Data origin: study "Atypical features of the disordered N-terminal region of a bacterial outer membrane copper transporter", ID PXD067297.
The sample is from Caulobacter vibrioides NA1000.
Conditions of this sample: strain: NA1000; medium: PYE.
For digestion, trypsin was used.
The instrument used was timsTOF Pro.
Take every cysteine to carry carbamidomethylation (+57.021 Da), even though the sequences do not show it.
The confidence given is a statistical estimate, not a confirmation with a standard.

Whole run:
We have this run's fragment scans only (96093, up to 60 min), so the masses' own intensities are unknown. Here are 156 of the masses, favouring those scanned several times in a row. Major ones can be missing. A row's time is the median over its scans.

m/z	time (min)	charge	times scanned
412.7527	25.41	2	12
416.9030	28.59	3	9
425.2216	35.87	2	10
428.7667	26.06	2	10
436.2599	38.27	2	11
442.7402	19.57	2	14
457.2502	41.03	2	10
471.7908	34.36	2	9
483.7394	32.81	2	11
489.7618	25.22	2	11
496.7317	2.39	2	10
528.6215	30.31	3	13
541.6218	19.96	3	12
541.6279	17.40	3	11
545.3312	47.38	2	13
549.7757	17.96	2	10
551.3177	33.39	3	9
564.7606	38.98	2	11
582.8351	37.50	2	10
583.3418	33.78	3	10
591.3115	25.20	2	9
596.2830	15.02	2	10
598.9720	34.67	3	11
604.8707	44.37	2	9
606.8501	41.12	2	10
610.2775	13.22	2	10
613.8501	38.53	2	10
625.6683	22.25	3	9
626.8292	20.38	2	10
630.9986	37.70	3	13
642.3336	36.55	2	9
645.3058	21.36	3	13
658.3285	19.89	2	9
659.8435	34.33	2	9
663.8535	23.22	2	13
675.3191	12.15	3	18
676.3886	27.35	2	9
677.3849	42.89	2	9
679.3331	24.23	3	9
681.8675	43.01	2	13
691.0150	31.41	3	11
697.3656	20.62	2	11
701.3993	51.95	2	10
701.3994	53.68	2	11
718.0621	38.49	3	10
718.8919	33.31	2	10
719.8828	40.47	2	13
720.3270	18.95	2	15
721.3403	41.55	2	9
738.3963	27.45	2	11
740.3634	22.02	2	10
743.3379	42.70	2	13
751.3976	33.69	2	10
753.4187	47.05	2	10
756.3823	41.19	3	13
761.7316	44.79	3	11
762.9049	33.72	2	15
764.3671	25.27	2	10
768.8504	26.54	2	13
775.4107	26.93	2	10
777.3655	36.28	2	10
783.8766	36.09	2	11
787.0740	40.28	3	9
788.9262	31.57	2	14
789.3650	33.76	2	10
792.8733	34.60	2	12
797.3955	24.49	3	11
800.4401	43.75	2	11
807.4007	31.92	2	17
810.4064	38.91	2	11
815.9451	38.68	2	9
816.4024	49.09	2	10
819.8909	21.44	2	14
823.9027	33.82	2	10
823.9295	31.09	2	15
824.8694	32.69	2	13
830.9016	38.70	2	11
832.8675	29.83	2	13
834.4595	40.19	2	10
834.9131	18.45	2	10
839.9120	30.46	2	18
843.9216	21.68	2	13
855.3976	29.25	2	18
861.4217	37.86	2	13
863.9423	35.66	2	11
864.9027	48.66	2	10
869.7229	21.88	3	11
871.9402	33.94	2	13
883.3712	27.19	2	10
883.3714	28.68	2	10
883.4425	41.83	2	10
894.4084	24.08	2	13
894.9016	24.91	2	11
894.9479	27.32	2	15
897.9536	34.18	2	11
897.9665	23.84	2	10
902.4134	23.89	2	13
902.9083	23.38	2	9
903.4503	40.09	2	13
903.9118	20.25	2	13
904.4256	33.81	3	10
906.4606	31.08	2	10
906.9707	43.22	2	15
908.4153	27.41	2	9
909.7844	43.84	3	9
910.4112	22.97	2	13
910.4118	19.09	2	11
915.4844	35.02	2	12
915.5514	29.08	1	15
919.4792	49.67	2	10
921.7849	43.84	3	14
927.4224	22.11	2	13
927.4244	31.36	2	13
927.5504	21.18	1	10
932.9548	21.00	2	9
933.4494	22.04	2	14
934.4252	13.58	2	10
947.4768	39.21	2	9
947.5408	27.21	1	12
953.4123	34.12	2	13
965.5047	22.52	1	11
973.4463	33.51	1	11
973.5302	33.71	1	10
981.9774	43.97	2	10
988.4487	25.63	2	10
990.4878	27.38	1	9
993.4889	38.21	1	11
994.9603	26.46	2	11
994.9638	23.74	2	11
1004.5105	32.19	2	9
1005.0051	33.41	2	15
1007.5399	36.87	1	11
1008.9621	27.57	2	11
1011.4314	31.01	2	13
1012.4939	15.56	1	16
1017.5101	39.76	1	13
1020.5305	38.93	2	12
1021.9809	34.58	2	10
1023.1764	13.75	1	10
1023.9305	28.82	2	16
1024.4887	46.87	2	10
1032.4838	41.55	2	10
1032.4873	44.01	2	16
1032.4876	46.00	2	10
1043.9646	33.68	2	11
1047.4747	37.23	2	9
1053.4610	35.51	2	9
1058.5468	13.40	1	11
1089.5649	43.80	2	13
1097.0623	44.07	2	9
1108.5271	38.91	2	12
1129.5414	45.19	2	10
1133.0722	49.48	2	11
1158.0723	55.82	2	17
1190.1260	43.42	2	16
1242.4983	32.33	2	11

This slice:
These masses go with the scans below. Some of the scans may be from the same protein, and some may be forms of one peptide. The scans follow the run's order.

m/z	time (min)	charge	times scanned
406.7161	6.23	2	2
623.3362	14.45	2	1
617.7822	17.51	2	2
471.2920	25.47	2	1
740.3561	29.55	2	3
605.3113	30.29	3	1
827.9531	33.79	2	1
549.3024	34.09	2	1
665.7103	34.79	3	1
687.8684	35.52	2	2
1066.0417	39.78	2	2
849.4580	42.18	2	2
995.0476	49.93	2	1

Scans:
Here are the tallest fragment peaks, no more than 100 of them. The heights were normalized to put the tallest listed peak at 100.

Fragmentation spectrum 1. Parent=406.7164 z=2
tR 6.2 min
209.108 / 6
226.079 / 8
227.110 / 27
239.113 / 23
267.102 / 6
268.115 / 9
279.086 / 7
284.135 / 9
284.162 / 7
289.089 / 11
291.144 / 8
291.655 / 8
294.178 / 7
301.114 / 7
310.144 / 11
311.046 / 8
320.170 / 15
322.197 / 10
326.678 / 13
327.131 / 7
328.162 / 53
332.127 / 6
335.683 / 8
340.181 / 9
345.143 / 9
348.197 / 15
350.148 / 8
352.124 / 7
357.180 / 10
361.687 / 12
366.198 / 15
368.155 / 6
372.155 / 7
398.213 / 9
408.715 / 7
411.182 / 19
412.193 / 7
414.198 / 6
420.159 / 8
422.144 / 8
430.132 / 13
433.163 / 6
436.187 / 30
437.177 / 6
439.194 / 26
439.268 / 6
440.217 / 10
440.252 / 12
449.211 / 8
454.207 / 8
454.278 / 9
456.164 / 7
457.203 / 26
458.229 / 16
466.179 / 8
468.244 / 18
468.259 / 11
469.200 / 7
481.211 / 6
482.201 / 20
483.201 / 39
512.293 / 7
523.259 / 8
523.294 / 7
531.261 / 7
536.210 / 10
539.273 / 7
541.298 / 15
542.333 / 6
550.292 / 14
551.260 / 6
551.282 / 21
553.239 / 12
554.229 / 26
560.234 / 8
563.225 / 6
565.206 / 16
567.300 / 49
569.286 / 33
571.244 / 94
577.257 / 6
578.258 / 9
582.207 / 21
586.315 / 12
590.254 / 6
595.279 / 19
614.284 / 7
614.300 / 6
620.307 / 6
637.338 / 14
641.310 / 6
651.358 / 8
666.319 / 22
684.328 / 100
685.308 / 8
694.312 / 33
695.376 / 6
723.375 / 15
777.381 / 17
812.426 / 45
Candidate sequences: {"KLNETHA": "firm"}
From: ADP-ribosylglycohydrolase (CCNA_01939, A0A0H3C947)
Interpreted peaks: [(227.11, "y2"), (328.16, "y3"), (368.16, "ETH internal"), (439.19, "y4-H2O"), (457.20, "y4"), (468.24, "b4-NH3"), (553.24, "y5-H2O"), (569.29, "b5-NH3"), (571.24, "y5"), (586.32, "b5"), (666.32, "y6-H2O"), (684.33, "y6"), (695.38, "a6"), (723.38, "b6"), (812.43, "precursor")]

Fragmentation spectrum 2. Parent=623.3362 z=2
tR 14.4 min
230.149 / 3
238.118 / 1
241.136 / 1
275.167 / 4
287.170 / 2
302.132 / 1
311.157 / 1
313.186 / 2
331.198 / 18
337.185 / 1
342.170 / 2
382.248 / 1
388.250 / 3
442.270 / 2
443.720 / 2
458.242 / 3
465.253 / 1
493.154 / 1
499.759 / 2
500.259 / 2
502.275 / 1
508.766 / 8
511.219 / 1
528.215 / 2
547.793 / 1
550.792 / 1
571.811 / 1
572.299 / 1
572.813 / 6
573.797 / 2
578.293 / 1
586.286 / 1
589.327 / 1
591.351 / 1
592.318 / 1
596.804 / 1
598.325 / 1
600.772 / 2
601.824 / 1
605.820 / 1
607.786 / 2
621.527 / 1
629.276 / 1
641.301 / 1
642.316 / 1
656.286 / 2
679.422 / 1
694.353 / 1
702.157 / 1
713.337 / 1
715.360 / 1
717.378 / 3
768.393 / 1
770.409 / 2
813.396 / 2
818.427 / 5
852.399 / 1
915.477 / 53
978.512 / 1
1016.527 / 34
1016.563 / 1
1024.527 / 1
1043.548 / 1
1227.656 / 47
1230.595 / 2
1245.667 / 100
Candidate sequences: {"TKTPTEAEIAGK": "firm"}
From: AAA-family ATPase (CCNA_02917, A0A0H3CBU4)
Interpreted peaks: [(230.15, "b2"), (302.13, "TEA internal"), (313.19, "b3-H2O"), (331.20, "b3"), (458.24, "y9^2+"), (499.76, "y10-H2O^2+"), (500.26, "y10-H2O^2+ 13C"), (508.77, "y10^2+"), (572.81, "y11^2+"), (717.38, "y7"), (818.43, "y8"), (915.48, "y9"), (1016.53, "y10"), (1024.53, "b10-H2O"), (1245.67, "precursor")]

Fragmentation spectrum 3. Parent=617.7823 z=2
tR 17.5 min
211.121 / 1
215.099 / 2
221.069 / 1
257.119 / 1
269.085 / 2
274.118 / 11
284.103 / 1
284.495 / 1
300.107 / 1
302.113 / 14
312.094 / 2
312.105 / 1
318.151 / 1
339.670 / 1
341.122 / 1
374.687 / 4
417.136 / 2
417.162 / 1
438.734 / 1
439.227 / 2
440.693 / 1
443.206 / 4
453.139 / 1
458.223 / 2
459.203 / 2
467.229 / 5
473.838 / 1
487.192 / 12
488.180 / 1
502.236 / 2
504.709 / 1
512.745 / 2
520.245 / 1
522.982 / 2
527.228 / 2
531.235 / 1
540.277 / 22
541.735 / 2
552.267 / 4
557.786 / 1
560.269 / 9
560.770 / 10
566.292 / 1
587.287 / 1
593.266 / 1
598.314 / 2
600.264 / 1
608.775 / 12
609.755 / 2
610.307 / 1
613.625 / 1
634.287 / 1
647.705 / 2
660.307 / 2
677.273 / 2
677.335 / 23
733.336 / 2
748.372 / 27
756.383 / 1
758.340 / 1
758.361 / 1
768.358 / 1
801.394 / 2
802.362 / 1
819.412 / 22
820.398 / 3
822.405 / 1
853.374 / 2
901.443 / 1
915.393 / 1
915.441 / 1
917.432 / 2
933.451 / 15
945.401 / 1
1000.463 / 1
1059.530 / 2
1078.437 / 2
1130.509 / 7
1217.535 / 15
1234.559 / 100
Candidate sequences: {"DWNAAHTTYR": "firm"}
From: ADP-ribosylglycohydrolase (CCNA_01939, A0A0H3C947)
Interpreted peaks: [(274.12, "a2"), (284.10, "b2-H2O"), (302.11, "b2"), (374.69, "y6^2+"), (439.23, "y3"), (443.21, "WNAA internal"), (458.22, "y8-H2O^2+"), (467.23, "y8^2+"), (487.19, "b4"), (540.28, "y4"), (560.27, "y9^2+"), (560.77, "y9^2+ 13C"), (608.78, "precursor-H2O^2+"), (660.31, "y5-NH3"), (677.27, "b6-H2O"), (677.34, "y5"), (748.37, "y6"), (801.39, "y7-H2O"), (819.41, "y7"), (915.44, "y8-H2O"), (933.45, "y8"), (1234.56, "precursor")]

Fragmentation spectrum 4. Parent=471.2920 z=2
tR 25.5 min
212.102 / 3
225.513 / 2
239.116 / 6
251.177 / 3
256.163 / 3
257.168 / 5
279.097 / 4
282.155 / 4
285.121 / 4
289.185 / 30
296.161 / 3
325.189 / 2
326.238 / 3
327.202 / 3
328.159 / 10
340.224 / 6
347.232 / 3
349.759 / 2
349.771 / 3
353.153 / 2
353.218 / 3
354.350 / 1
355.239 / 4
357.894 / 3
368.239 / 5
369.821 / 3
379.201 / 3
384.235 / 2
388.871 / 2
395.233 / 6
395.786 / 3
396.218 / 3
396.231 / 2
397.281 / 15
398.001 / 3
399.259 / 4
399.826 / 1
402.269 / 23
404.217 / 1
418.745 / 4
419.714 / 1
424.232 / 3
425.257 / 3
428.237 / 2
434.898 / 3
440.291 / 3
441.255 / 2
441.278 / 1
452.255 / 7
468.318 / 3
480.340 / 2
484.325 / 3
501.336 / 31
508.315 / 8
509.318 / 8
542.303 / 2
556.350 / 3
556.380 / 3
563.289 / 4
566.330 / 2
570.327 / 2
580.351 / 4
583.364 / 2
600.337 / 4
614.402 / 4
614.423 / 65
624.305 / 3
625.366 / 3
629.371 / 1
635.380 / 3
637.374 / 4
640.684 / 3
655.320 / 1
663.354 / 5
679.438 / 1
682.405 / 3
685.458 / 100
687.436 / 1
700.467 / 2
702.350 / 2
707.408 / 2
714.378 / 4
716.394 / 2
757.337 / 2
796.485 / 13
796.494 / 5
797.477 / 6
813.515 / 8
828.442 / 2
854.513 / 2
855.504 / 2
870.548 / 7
Candidate sequences: {"AGQALVLAAK": "firm"}
From: AAA-family ATPase (CCNA_02917, A0A0H3CBU4)
Interpreted peaks: [(239.12, "b3-H2O"), (256.16, "LAA internal"), (289.19, "y3"), (328.16, "b4"), (397.28, "ALVL internal"), (402.27, "y4"), (501.34, "y5"), (614.42, "y6"), (635.38, "b7-H2O"), (685.46, "y7"), (707.41, "b8-NH3"), (796.49, "y8-NH3"), (813.52, "y8"), (870.55, "y9")]

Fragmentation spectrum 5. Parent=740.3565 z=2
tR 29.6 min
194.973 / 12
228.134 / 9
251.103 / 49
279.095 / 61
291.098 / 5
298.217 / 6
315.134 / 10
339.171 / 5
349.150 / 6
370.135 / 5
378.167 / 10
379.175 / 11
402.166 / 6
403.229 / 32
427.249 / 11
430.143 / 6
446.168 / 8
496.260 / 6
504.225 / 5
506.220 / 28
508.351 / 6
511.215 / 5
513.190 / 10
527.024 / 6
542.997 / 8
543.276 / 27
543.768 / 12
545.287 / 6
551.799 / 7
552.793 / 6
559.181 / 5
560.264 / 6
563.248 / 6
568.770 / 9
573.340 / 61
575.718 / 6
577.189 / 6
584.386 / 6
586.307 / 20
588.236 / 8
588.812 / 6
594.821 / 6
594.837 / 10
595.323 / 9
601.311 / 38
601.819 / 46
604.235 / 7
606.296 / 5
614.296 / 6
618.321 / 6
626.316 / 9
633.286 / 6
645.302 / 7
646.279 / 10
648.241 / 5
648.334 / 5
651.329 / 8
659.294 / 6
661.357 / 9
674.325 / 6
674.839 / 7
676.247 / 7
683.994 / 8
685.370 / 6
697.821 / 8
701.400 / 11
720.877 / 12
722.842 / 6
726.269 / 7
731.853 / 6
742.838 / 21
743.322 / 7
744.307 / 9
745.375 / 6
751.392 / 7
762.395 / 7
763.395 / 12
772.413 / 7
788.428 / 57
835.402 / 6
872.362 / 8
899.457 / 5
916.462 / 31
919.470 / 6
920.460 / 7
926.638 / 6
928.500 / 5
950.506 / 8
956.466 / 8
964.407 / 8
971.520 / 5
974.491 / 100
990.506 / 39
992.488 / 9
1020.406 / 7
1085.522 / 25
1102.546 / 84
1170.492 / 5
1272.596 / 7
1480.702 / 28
Candidate sequences: {"DYVQGESQGLLDR": "firm"}
From: Beta-lactamase repressor (CCNA_03622, A0A0H3CFG0)
Interpreted peaks: [(228.13, "VQ internal"), (251.10, "a2"), (279.10, "b2"), (378.17, "b3"), (402.17, "QGES internal"), (403.23, "y3"), (506.22, "b4"), (563.25, "b5"), (573.34, "y5"), (601.31, "y11^2+"), (674.33, "y12-NH3^2+"), (701.40, "y6"), (731.85, "precursor-NH3^2+"), (788.43, "y7"), (899.46, "y8-H2O"), (956.47, "y9-H2O"), (964.41, "b9"), (974.49, "y9"), (1085.52, "y10-NH3"), (1102.55, "y10")]

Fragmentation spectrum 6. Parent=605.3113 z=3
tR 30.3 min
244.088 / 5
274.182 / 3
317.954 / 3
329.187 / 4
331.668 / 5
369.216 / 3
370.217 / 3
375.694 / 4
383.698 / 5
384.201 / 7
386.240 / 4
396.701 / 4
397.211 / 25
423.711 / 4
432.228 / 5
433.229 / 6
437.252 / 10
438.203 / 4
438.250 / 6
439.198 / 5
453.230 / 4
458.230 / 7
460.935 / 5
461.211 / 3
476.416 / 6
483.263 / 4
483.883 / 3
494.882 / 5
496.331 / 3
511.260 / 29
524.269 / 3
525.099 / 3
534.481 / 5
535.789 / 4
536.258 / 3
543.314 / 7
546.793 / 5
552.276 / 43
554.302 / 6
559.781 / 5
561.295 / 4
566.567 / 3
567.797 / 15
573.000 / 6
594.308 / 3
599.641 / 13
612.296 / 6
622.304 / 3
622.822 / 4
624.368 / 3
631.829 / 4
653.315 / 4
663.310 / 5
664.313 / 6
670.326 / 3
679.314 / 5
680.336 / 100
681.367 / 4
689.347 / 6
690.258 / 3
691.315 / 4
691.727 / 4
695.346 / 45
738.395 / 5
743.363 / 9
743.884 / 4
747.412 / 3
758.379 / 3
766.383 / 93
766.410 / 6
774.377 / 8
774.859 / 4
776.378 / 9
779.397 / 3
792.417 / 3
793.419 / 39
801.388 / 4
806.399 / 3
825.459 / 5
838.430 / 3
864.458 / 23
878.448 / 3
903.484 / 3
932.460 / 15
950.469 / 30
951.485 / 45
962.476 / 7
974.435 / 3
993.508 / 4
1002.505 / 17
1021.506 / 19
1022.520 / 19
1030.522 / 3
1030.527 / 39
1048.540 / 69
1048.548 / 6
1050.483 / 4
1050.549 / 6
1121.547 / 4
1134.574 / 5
Candidate sequences: {"ATRPGPDAPSAIQDYVR": "firm"}
From: AAA-family ATPase (CCNA_02917, A0A0H3CBU4)
Interpreted peaks: [(274.18, "y2"), (329.19, "b3"), (331.67, "y5-H2O^2+"), (369.22, "PSAI internal"), (383.70, "b8^2+"), (397.21, "y6^2+"), (423.71, "b9-NH3^2+"), (432.23, "b9^2+"), (437.25, "y3"), (483.26, "b5"), (511.26, "b11^2+"), (552.28, "y4"), (567.80, "b12^2+"), (599.64, "precursor-NH3^3+"), (612.30, "PSAIQD internal"), (622.82, "b13-H2O^2+"), (631.83, "b13^2+"), (663.31, "y5-NH3"), (680.34, "y5"), (689.35, "b14^2+"), (695.35, "b7"), (743.36, "y14^2+"), (766.38, "b8"), (793.42, "y6"), (864.46, "y7"), (932.46, "b10-H2O"), (950.47, "b10"), (951.49, "y8"), (993.51, "a11"), (1021.51, "b11"), (1030.53, "y9-H2O"), (1048.54, "y9"), (1134.57, "b12")]

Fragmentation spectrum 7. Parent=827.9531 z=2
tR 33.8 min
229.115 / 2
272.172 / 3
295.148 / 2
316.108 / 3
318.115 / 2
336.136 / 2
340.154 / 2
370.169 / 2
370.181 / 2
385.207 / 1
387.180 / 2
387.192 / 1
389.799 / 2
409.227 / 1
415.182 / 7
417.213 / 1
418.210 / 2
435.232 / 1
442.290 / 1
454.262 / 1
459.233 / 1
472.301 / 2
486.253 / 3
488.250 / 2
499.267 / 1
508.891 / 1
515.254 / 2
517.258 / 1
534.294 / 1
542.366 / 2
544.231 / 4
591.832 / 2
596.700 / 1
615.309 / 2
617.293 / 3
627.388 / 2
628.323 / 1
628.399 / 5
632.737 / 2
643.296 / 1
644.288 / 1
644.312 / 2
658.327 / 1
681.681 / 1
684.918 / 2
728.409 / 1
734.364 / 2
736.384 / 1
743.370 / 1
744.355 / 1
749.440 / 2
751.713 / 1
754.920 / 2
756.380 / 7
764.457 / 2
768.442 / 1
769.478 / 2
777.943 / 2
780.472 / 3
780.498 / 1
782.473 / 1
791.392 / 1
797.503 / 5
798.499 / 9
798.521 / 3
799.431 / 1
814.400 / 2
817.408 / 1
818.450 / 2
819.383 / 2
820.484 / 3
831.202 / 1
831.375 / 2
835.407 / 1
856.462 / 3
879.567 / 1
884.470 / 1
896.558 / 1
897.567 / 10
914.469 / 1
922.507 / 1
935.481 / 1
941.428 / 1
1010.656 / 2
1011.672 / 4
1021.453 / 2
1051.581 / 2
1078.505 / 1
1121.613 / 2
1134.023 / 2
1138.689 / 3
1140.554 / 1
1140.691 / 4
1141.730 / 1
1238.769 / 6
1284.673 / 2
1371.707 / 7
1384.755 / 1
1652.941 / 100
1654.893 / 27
Candidate sequences: {"LAVSYAETGQLIHPR": "good"}
From: HemY domain membrane protein (CCNA_00073, A0A0H3C3P8)
Interpreted peaks: [(272.17, "y2"), (409.23, "y3"), (534.29, "b5"), (734.36, "b7"), (817.41, "b8-H2O"), (820.48, "y7"), (835.41, "b8"), (1121.61, "y10"), (1284.67, "y11"), (1371.71, "y12"), (1654.89, "precursor")]
Likely co-fragmented peptide: VGEEVEIVGIRPVQK (2+), giving b4 415.18, b6 643.30, b7 756.38, y7 797.50

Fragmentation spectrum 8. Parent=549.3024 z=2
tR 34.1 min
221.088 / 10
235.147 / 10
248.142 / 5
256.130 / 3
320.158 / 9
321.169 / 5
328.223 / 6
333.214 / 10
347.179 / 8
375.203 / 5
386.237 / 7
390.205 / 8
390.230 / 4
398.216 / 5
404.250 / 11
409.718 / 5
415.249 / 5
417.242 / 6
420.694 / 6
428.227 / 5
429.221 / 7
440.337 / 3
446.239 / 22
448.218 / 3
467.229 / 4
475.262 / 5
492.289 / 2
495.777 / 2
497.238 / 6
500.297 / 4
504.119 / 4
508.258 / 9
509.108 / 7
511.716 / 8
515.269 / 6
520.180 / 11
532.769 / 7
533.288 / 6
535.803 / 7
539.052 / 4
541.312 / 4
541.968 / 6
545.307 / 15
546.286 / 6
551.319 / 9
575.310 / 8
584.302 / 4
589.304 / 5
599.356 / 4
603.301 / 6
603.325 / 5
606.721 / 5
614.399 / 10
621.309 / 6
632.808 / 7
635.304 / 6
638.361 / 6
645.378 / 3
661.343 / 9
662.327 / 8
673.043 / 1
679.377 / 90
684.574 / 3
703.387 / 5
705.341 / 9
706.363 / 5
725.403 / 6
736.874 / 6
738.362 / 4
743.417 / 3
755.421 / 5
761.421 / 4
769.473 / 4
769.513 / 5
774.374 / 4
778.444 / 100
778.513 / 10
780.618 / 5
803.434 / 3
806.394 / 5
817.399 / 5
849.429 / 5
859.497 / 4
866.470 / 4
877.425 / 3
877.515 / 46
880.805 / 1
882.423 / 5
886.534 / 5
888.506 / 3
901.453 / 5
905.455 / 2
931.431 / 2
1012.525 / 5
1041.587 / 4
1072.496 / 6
Candidate sequences: {"GYVVQFAVSK": "firm"}
From: ADP-ribosylglycohydrolase (CCNA_01939, A0A0H3C947)
Interpreted peaks: [(320.16, "b3"), (333.21, "y3"), (375.20, "VQF internal"), (386.24, "y4-H2O"), (404.25, "y4"), (446.24, "VQFA internal"), (551.32, "y5"), (679.38, "y6"), (761.42, "y7-NH3"), (778.44, "y7"), (859.50, "y8-H2O"), (877.52, "y8")]

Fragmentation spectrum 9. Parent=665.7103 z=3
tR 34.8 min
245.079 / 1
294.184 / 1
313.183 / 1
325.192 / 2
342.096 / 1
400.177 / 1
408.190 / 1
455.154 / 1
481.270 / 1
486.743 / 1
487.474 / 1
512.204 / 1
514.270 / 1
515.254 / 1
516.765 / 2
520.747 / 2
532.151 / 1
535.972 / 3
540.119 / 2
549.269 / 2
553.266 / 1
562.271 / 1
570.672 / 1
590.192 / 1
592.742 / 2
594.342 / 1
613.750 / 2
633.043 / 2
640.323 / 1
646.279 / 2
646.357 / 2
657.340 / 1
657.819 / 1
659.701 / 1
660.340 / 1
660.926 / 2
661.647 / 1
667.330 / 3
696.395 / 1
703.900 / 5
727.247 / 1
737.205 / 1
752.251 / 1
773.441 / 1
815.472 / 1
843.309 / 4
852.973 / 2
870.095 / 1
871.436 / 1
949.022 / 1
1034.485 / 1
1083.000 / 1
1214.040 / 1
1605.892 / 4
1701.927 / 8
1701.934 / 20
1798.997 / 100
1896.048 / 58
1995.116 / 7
Candidate sequences: {"VPPPPTPEQALALRPANAR": "tentative"}
From: Cytochrome c5 (CCNA_01276, A0A0H3C914), if the peptide is right
Interpreted peaks: [(294.18, "b3"), (553.27, "PTPEQ internal"), (659.70, "precursor-H2O^3+"), (703.90, "y13^2+"), (1701.93, "y16"), (1799.00, "y17"), (1896.05, "y18"), (1995.12, "precursor")]

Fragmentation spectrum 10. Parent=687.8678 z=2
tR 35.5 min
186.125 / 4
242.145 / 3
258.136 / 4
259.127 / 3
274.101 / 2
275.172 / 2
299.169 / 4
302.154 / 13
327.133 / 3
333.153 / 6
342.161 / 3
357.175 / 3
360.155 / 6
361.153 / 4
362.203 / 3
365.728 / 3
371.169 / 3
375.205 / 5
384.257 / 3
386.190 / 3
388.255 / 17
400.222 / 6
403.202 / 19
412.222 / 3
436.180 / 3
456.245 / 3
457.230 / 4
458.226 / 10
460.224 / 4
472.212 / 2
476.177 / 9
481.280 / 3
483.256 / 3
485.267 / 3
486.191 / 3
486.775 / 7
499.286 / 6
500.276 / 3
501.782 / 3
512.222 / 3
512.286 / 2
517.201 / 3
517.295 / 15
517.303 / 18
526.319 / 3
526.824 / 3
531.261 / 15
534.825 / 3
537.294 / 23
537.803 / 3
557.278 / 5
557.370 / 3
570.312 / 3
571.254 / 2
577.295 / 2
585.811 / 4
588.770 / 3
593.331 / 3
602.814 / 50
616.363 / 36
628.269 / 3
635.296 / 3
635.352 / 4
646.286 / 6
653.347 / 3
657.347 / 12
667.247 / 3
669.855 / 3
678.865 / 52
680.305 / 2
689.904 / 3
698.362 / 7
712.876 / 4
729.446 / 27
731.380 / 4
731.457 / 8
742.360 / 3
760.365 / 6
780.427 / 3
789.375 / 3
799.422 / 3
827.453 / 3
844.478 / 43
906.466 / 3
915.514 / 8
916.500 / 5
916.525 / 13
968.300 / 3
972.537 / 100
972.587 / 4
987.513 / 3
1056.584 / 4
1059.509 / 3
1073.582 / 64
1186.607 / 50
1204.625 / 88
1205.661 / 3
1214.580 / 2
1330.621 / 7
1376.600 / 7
Candidate sequences: {"AVMTGADIVELQK": "firm"}
From: AAA-family ATPase (CCNA_02917, A0A0H3CBU4)
Interpreted peaks: [(275.17, "y2"), (302.15, "b3"), (357.18, "GADI internal"), (361.15, "MTGA internal"), (375.21, "a4"), (388.26, "y3"), (403.20, "b4"), (457.23, "DIVE internal"), (460.22, "b5"), (486.78, "y9^2+"), (499.29, "y4-H2O"), (500.28, "y4-NH3"), (517.30, "y4"), (531.26, "b6"), (537.29, "y10^2+"), (602.81, "y11^2+"), (616.36, "y5"), (628.27, "b7-H2O"), (646.29, "b7"), (678.87, "precursor-H2O^2+"), (729.45, "y6"), (827.45, "y7-NH3"), (844.48, "y7"), (915.51, "y8"), (972.54, "y9"), (1073.58, "y10"), (1186.61, "y11-H2O"), (1204.63, "y11")]

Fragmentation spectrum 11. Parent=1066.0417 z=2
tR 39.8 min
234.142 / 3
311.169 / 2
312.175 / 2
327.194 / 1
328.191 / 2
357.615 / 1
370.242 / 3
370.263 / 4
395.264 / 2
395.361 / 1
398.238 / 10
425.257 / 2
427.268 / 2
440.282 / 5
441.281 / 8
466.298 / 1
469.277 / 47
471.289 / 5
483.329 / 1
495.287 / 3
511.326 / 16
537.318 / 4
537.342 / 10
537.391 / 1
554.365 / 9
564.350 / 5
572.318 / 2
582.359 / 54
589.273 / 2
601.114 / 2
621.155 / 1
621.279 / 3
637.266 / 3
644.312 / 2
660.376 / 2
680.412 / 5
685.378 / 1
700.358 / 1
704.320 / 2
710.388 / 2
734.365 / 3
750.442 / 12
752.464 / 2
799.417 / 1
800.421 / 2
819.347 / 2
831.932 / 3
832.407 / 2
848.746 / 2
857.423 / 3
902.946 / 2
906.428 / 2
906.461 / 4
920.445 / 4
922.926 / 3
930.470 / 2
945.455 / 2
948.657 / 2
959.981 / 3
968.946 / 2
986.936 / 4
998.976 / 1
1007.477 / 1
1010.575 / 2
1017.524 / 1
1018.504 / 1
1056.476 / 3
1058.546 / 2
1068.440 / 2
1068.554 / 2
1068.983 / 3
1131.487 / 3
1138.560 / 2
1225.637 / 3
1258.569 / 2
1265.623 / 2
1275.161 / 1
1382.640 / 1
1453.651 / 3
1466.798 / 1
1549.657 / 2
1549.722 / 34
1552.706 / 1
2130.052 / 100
Candidate sequences: unidentified

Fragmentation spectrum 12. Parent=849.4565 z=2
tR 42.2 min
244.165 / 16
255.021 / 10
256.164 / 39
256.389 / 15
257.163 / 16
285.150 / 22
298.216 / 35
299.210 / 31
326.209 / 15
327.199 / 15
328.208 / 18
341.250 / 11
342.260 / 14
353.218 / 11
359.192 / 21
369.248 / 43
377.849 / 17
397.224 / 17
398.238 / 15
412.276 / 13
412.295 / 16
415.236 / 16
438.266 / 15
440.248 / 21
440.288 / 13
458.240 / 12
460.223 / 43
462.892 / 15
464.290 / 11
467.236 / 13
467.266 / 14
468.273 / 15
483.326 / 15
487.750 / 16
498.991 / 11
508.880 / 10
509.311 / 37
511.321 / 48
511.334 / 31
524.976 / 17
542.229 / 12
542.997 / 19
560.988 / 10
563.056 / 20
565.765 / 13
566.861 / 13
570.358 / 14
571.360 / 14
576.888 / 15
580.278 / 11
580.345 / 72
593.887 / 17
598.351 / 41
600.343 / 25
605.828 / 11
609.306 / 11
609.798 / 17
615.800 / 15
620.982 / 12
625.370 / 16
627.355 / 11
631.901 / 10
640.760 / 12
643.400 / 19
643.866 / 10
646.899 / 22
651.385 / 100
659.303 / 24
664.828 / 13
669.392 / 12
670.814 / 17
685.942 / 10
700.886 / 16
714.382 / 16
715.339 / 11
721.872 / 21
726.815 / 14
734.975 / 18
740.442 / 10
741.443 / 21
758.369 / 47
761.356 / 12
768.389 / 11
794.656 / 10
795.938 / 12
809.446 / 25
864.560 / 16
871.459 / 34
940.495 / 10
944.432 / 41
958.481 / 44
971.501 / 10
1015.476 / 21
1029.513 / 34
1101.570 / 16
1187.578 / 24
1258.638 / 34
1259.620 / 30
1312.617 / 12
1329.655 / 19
Candidate sequences: {"AALLAASAASLVNADDPK": "firm"}
From: HemY domain membrane protein (CCNA_00073, A0A0H3C3P8)
Interpreted peaks: [(244.17, "y2"), (256.16, "b3"), (327.20, "LVN internal"), (359.19, "y3"), (369.25, "b4"), (398.24, "LVNA internal"), (440.29, "b5"), (483.33, "a6"), (511.32, "b6"), (570.36, "a7"), (580.35, "b7-H2O"), (598.35, "b7"), (651.39, "b8-H2O"), (659.30, "y6"), (669.39, "b8"), (721.87, "y15^2+"), (740.44, "b9"), (758.37, "y7"), (809.45, "b10-H2O"), (871.46, "y8"), (958.48, "y9"), (1029.51, "y10"), (1187.58, "y12"), (1258.64, "y13"), (1312.62, "y14-NH3"), (1329.66, "y14")]

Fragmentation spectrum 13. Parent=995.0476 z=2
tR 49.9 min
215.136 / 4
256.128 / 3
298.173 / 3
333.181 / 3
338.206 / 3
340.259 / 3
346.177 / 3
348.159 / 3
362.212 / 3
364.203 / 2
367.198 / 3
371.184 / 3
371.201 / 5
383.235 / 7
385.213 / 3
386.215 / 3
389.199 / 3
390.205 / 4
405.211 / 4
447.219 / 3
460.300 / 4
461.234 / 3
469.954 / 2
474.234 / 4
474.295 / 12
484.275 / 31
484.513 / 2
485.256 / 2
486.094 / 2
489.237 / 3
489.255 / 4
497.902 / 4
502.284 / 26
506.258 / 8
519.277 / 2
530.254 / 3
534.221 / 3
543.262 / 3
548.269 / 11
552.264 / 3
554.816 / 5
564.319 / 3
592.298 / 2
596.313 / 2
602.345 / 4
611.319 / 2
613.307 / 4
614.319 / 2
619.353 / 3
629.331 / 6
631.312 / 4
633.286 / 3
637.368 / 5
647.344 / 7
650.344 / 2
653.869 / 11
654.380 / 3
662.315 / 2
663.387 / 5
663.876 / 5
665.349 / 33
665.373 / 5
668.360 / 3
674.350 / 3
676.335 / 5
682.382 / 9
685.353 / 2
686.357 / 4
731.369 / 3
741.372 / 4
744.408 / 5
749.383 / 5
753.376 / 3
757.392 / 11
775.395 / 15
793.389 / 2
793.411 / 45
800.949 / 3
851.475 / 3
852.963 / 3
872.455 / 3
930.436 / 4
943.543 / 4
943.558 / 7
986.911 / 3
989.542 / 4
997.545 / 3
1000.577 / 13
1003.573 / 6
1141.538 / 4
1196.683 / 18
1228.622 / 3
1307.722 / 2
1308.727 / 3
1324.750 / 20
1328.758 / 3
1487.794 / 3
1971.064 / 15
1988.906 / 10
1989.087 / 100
Candidate sequences: {"TSVTLYQPVGLEELQAIK": "good"}
From: ADP-ribosylglycohydrolase (CCNA_01939, A0A0H3C947)
Interpreted peaks: [(389.20, "b4"), (405.21, "LYQ internal"), (474.30, "a5"), (484.28, "b5-H2O"), (485.26, "LEEL internal"), (502.28, "b5"), (506.26, "TLYQ internal"), (647.34, "b6-H2O"), (653.87, "y12-H2O^2+"), (665.35, "b6"), (744.41, "y13^2+"), (775.40, "b7-H2O"), (793.41, "b7"), (800.95, "y14^2+"), (851.48, "y15^2+"), (872.46, "b8-H2O"), (943.54, "y8"), (989.54, "b9"), (1000.58, "y9"), (1196.68, "y11"), (1307.72, "y12-NH3"), (1308.73, "y12-NH3 13C"), (1324.75, "y12"), (1487.79, "y13"), (1989.09, "precursor")]

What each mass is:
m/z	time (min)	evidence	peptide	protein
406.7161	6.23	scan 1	KLNETHA	ADP-ribosylglycohydrolase (A0A0H3C947)
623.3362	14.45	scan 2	TKTPTEAEIAGK	AAA-family ATPase (A0A0H3CBU4)
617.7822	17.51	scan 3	DWNAAHTTYR	ADP-ribosylglycohydrolase (A0A0H3C947)
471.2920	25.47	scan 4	AGQALVLAAK	AAA-family ATPase (A0A0H3CBU4)
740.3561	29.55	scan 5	DYVQGESQGLLDR	Beta-lactamase repressor (A0A0H3CFG0)
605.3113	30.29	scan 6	ATRPGPDAPSAIQDYVR	AAA-family ATPase (A0A0H3CBU4)
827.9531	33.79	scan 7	LAVSYAETGQLIHPR	HemY domain membrane protein (A0A0H3C3P8)
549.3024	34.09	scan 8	GYVVQFAVSK	ADP-ribosylglycohydrolase (A0A0H3C947)
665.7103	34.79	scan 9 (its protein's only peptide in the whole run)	VPPPPTPEQALALRPANAR (uncertain)	Cytochrome c5 (A0A0H3C914), if the peptide is right (rests on one peptide)
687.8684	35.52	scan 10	AVMTGADIVELQK	AAA-family ATPase (A0A0H3CBU4)
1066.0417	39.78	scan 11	unassigned	-
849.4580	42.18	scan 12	AALLAASAASLVNADDPK	HemY domain membrane protein (A0A0H3C3P8)
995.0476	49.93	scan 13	TSVTLYQPVGLEELQAIK	ADP-ribosylglycohydrolase (A0A0H3C947)

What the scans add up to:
- Scans 1, 3, 8 and 13: 4 peptides of ADP-ribosylglycohydrolase (CCNA_01939, A0A0H3C947). These scans cover residues 2-19, 51-60, 62-71 and 123-129 of its 129 residues.
- Scans 2, 4, 6 and 10: 4 peptides of AAA-family ATPase (CCNA_02917, A0A0H3CBU4). These scans cover residues 4-15, 212-224, 245-261 and 268-277 of its 335 residues.
- Scans 7 and 12: 2 peptides of HemY domain membrane protein (CCNA_00073, A0A0H3C3P8). These scans cover residues 229-246 and 420-434 of its 511 residues.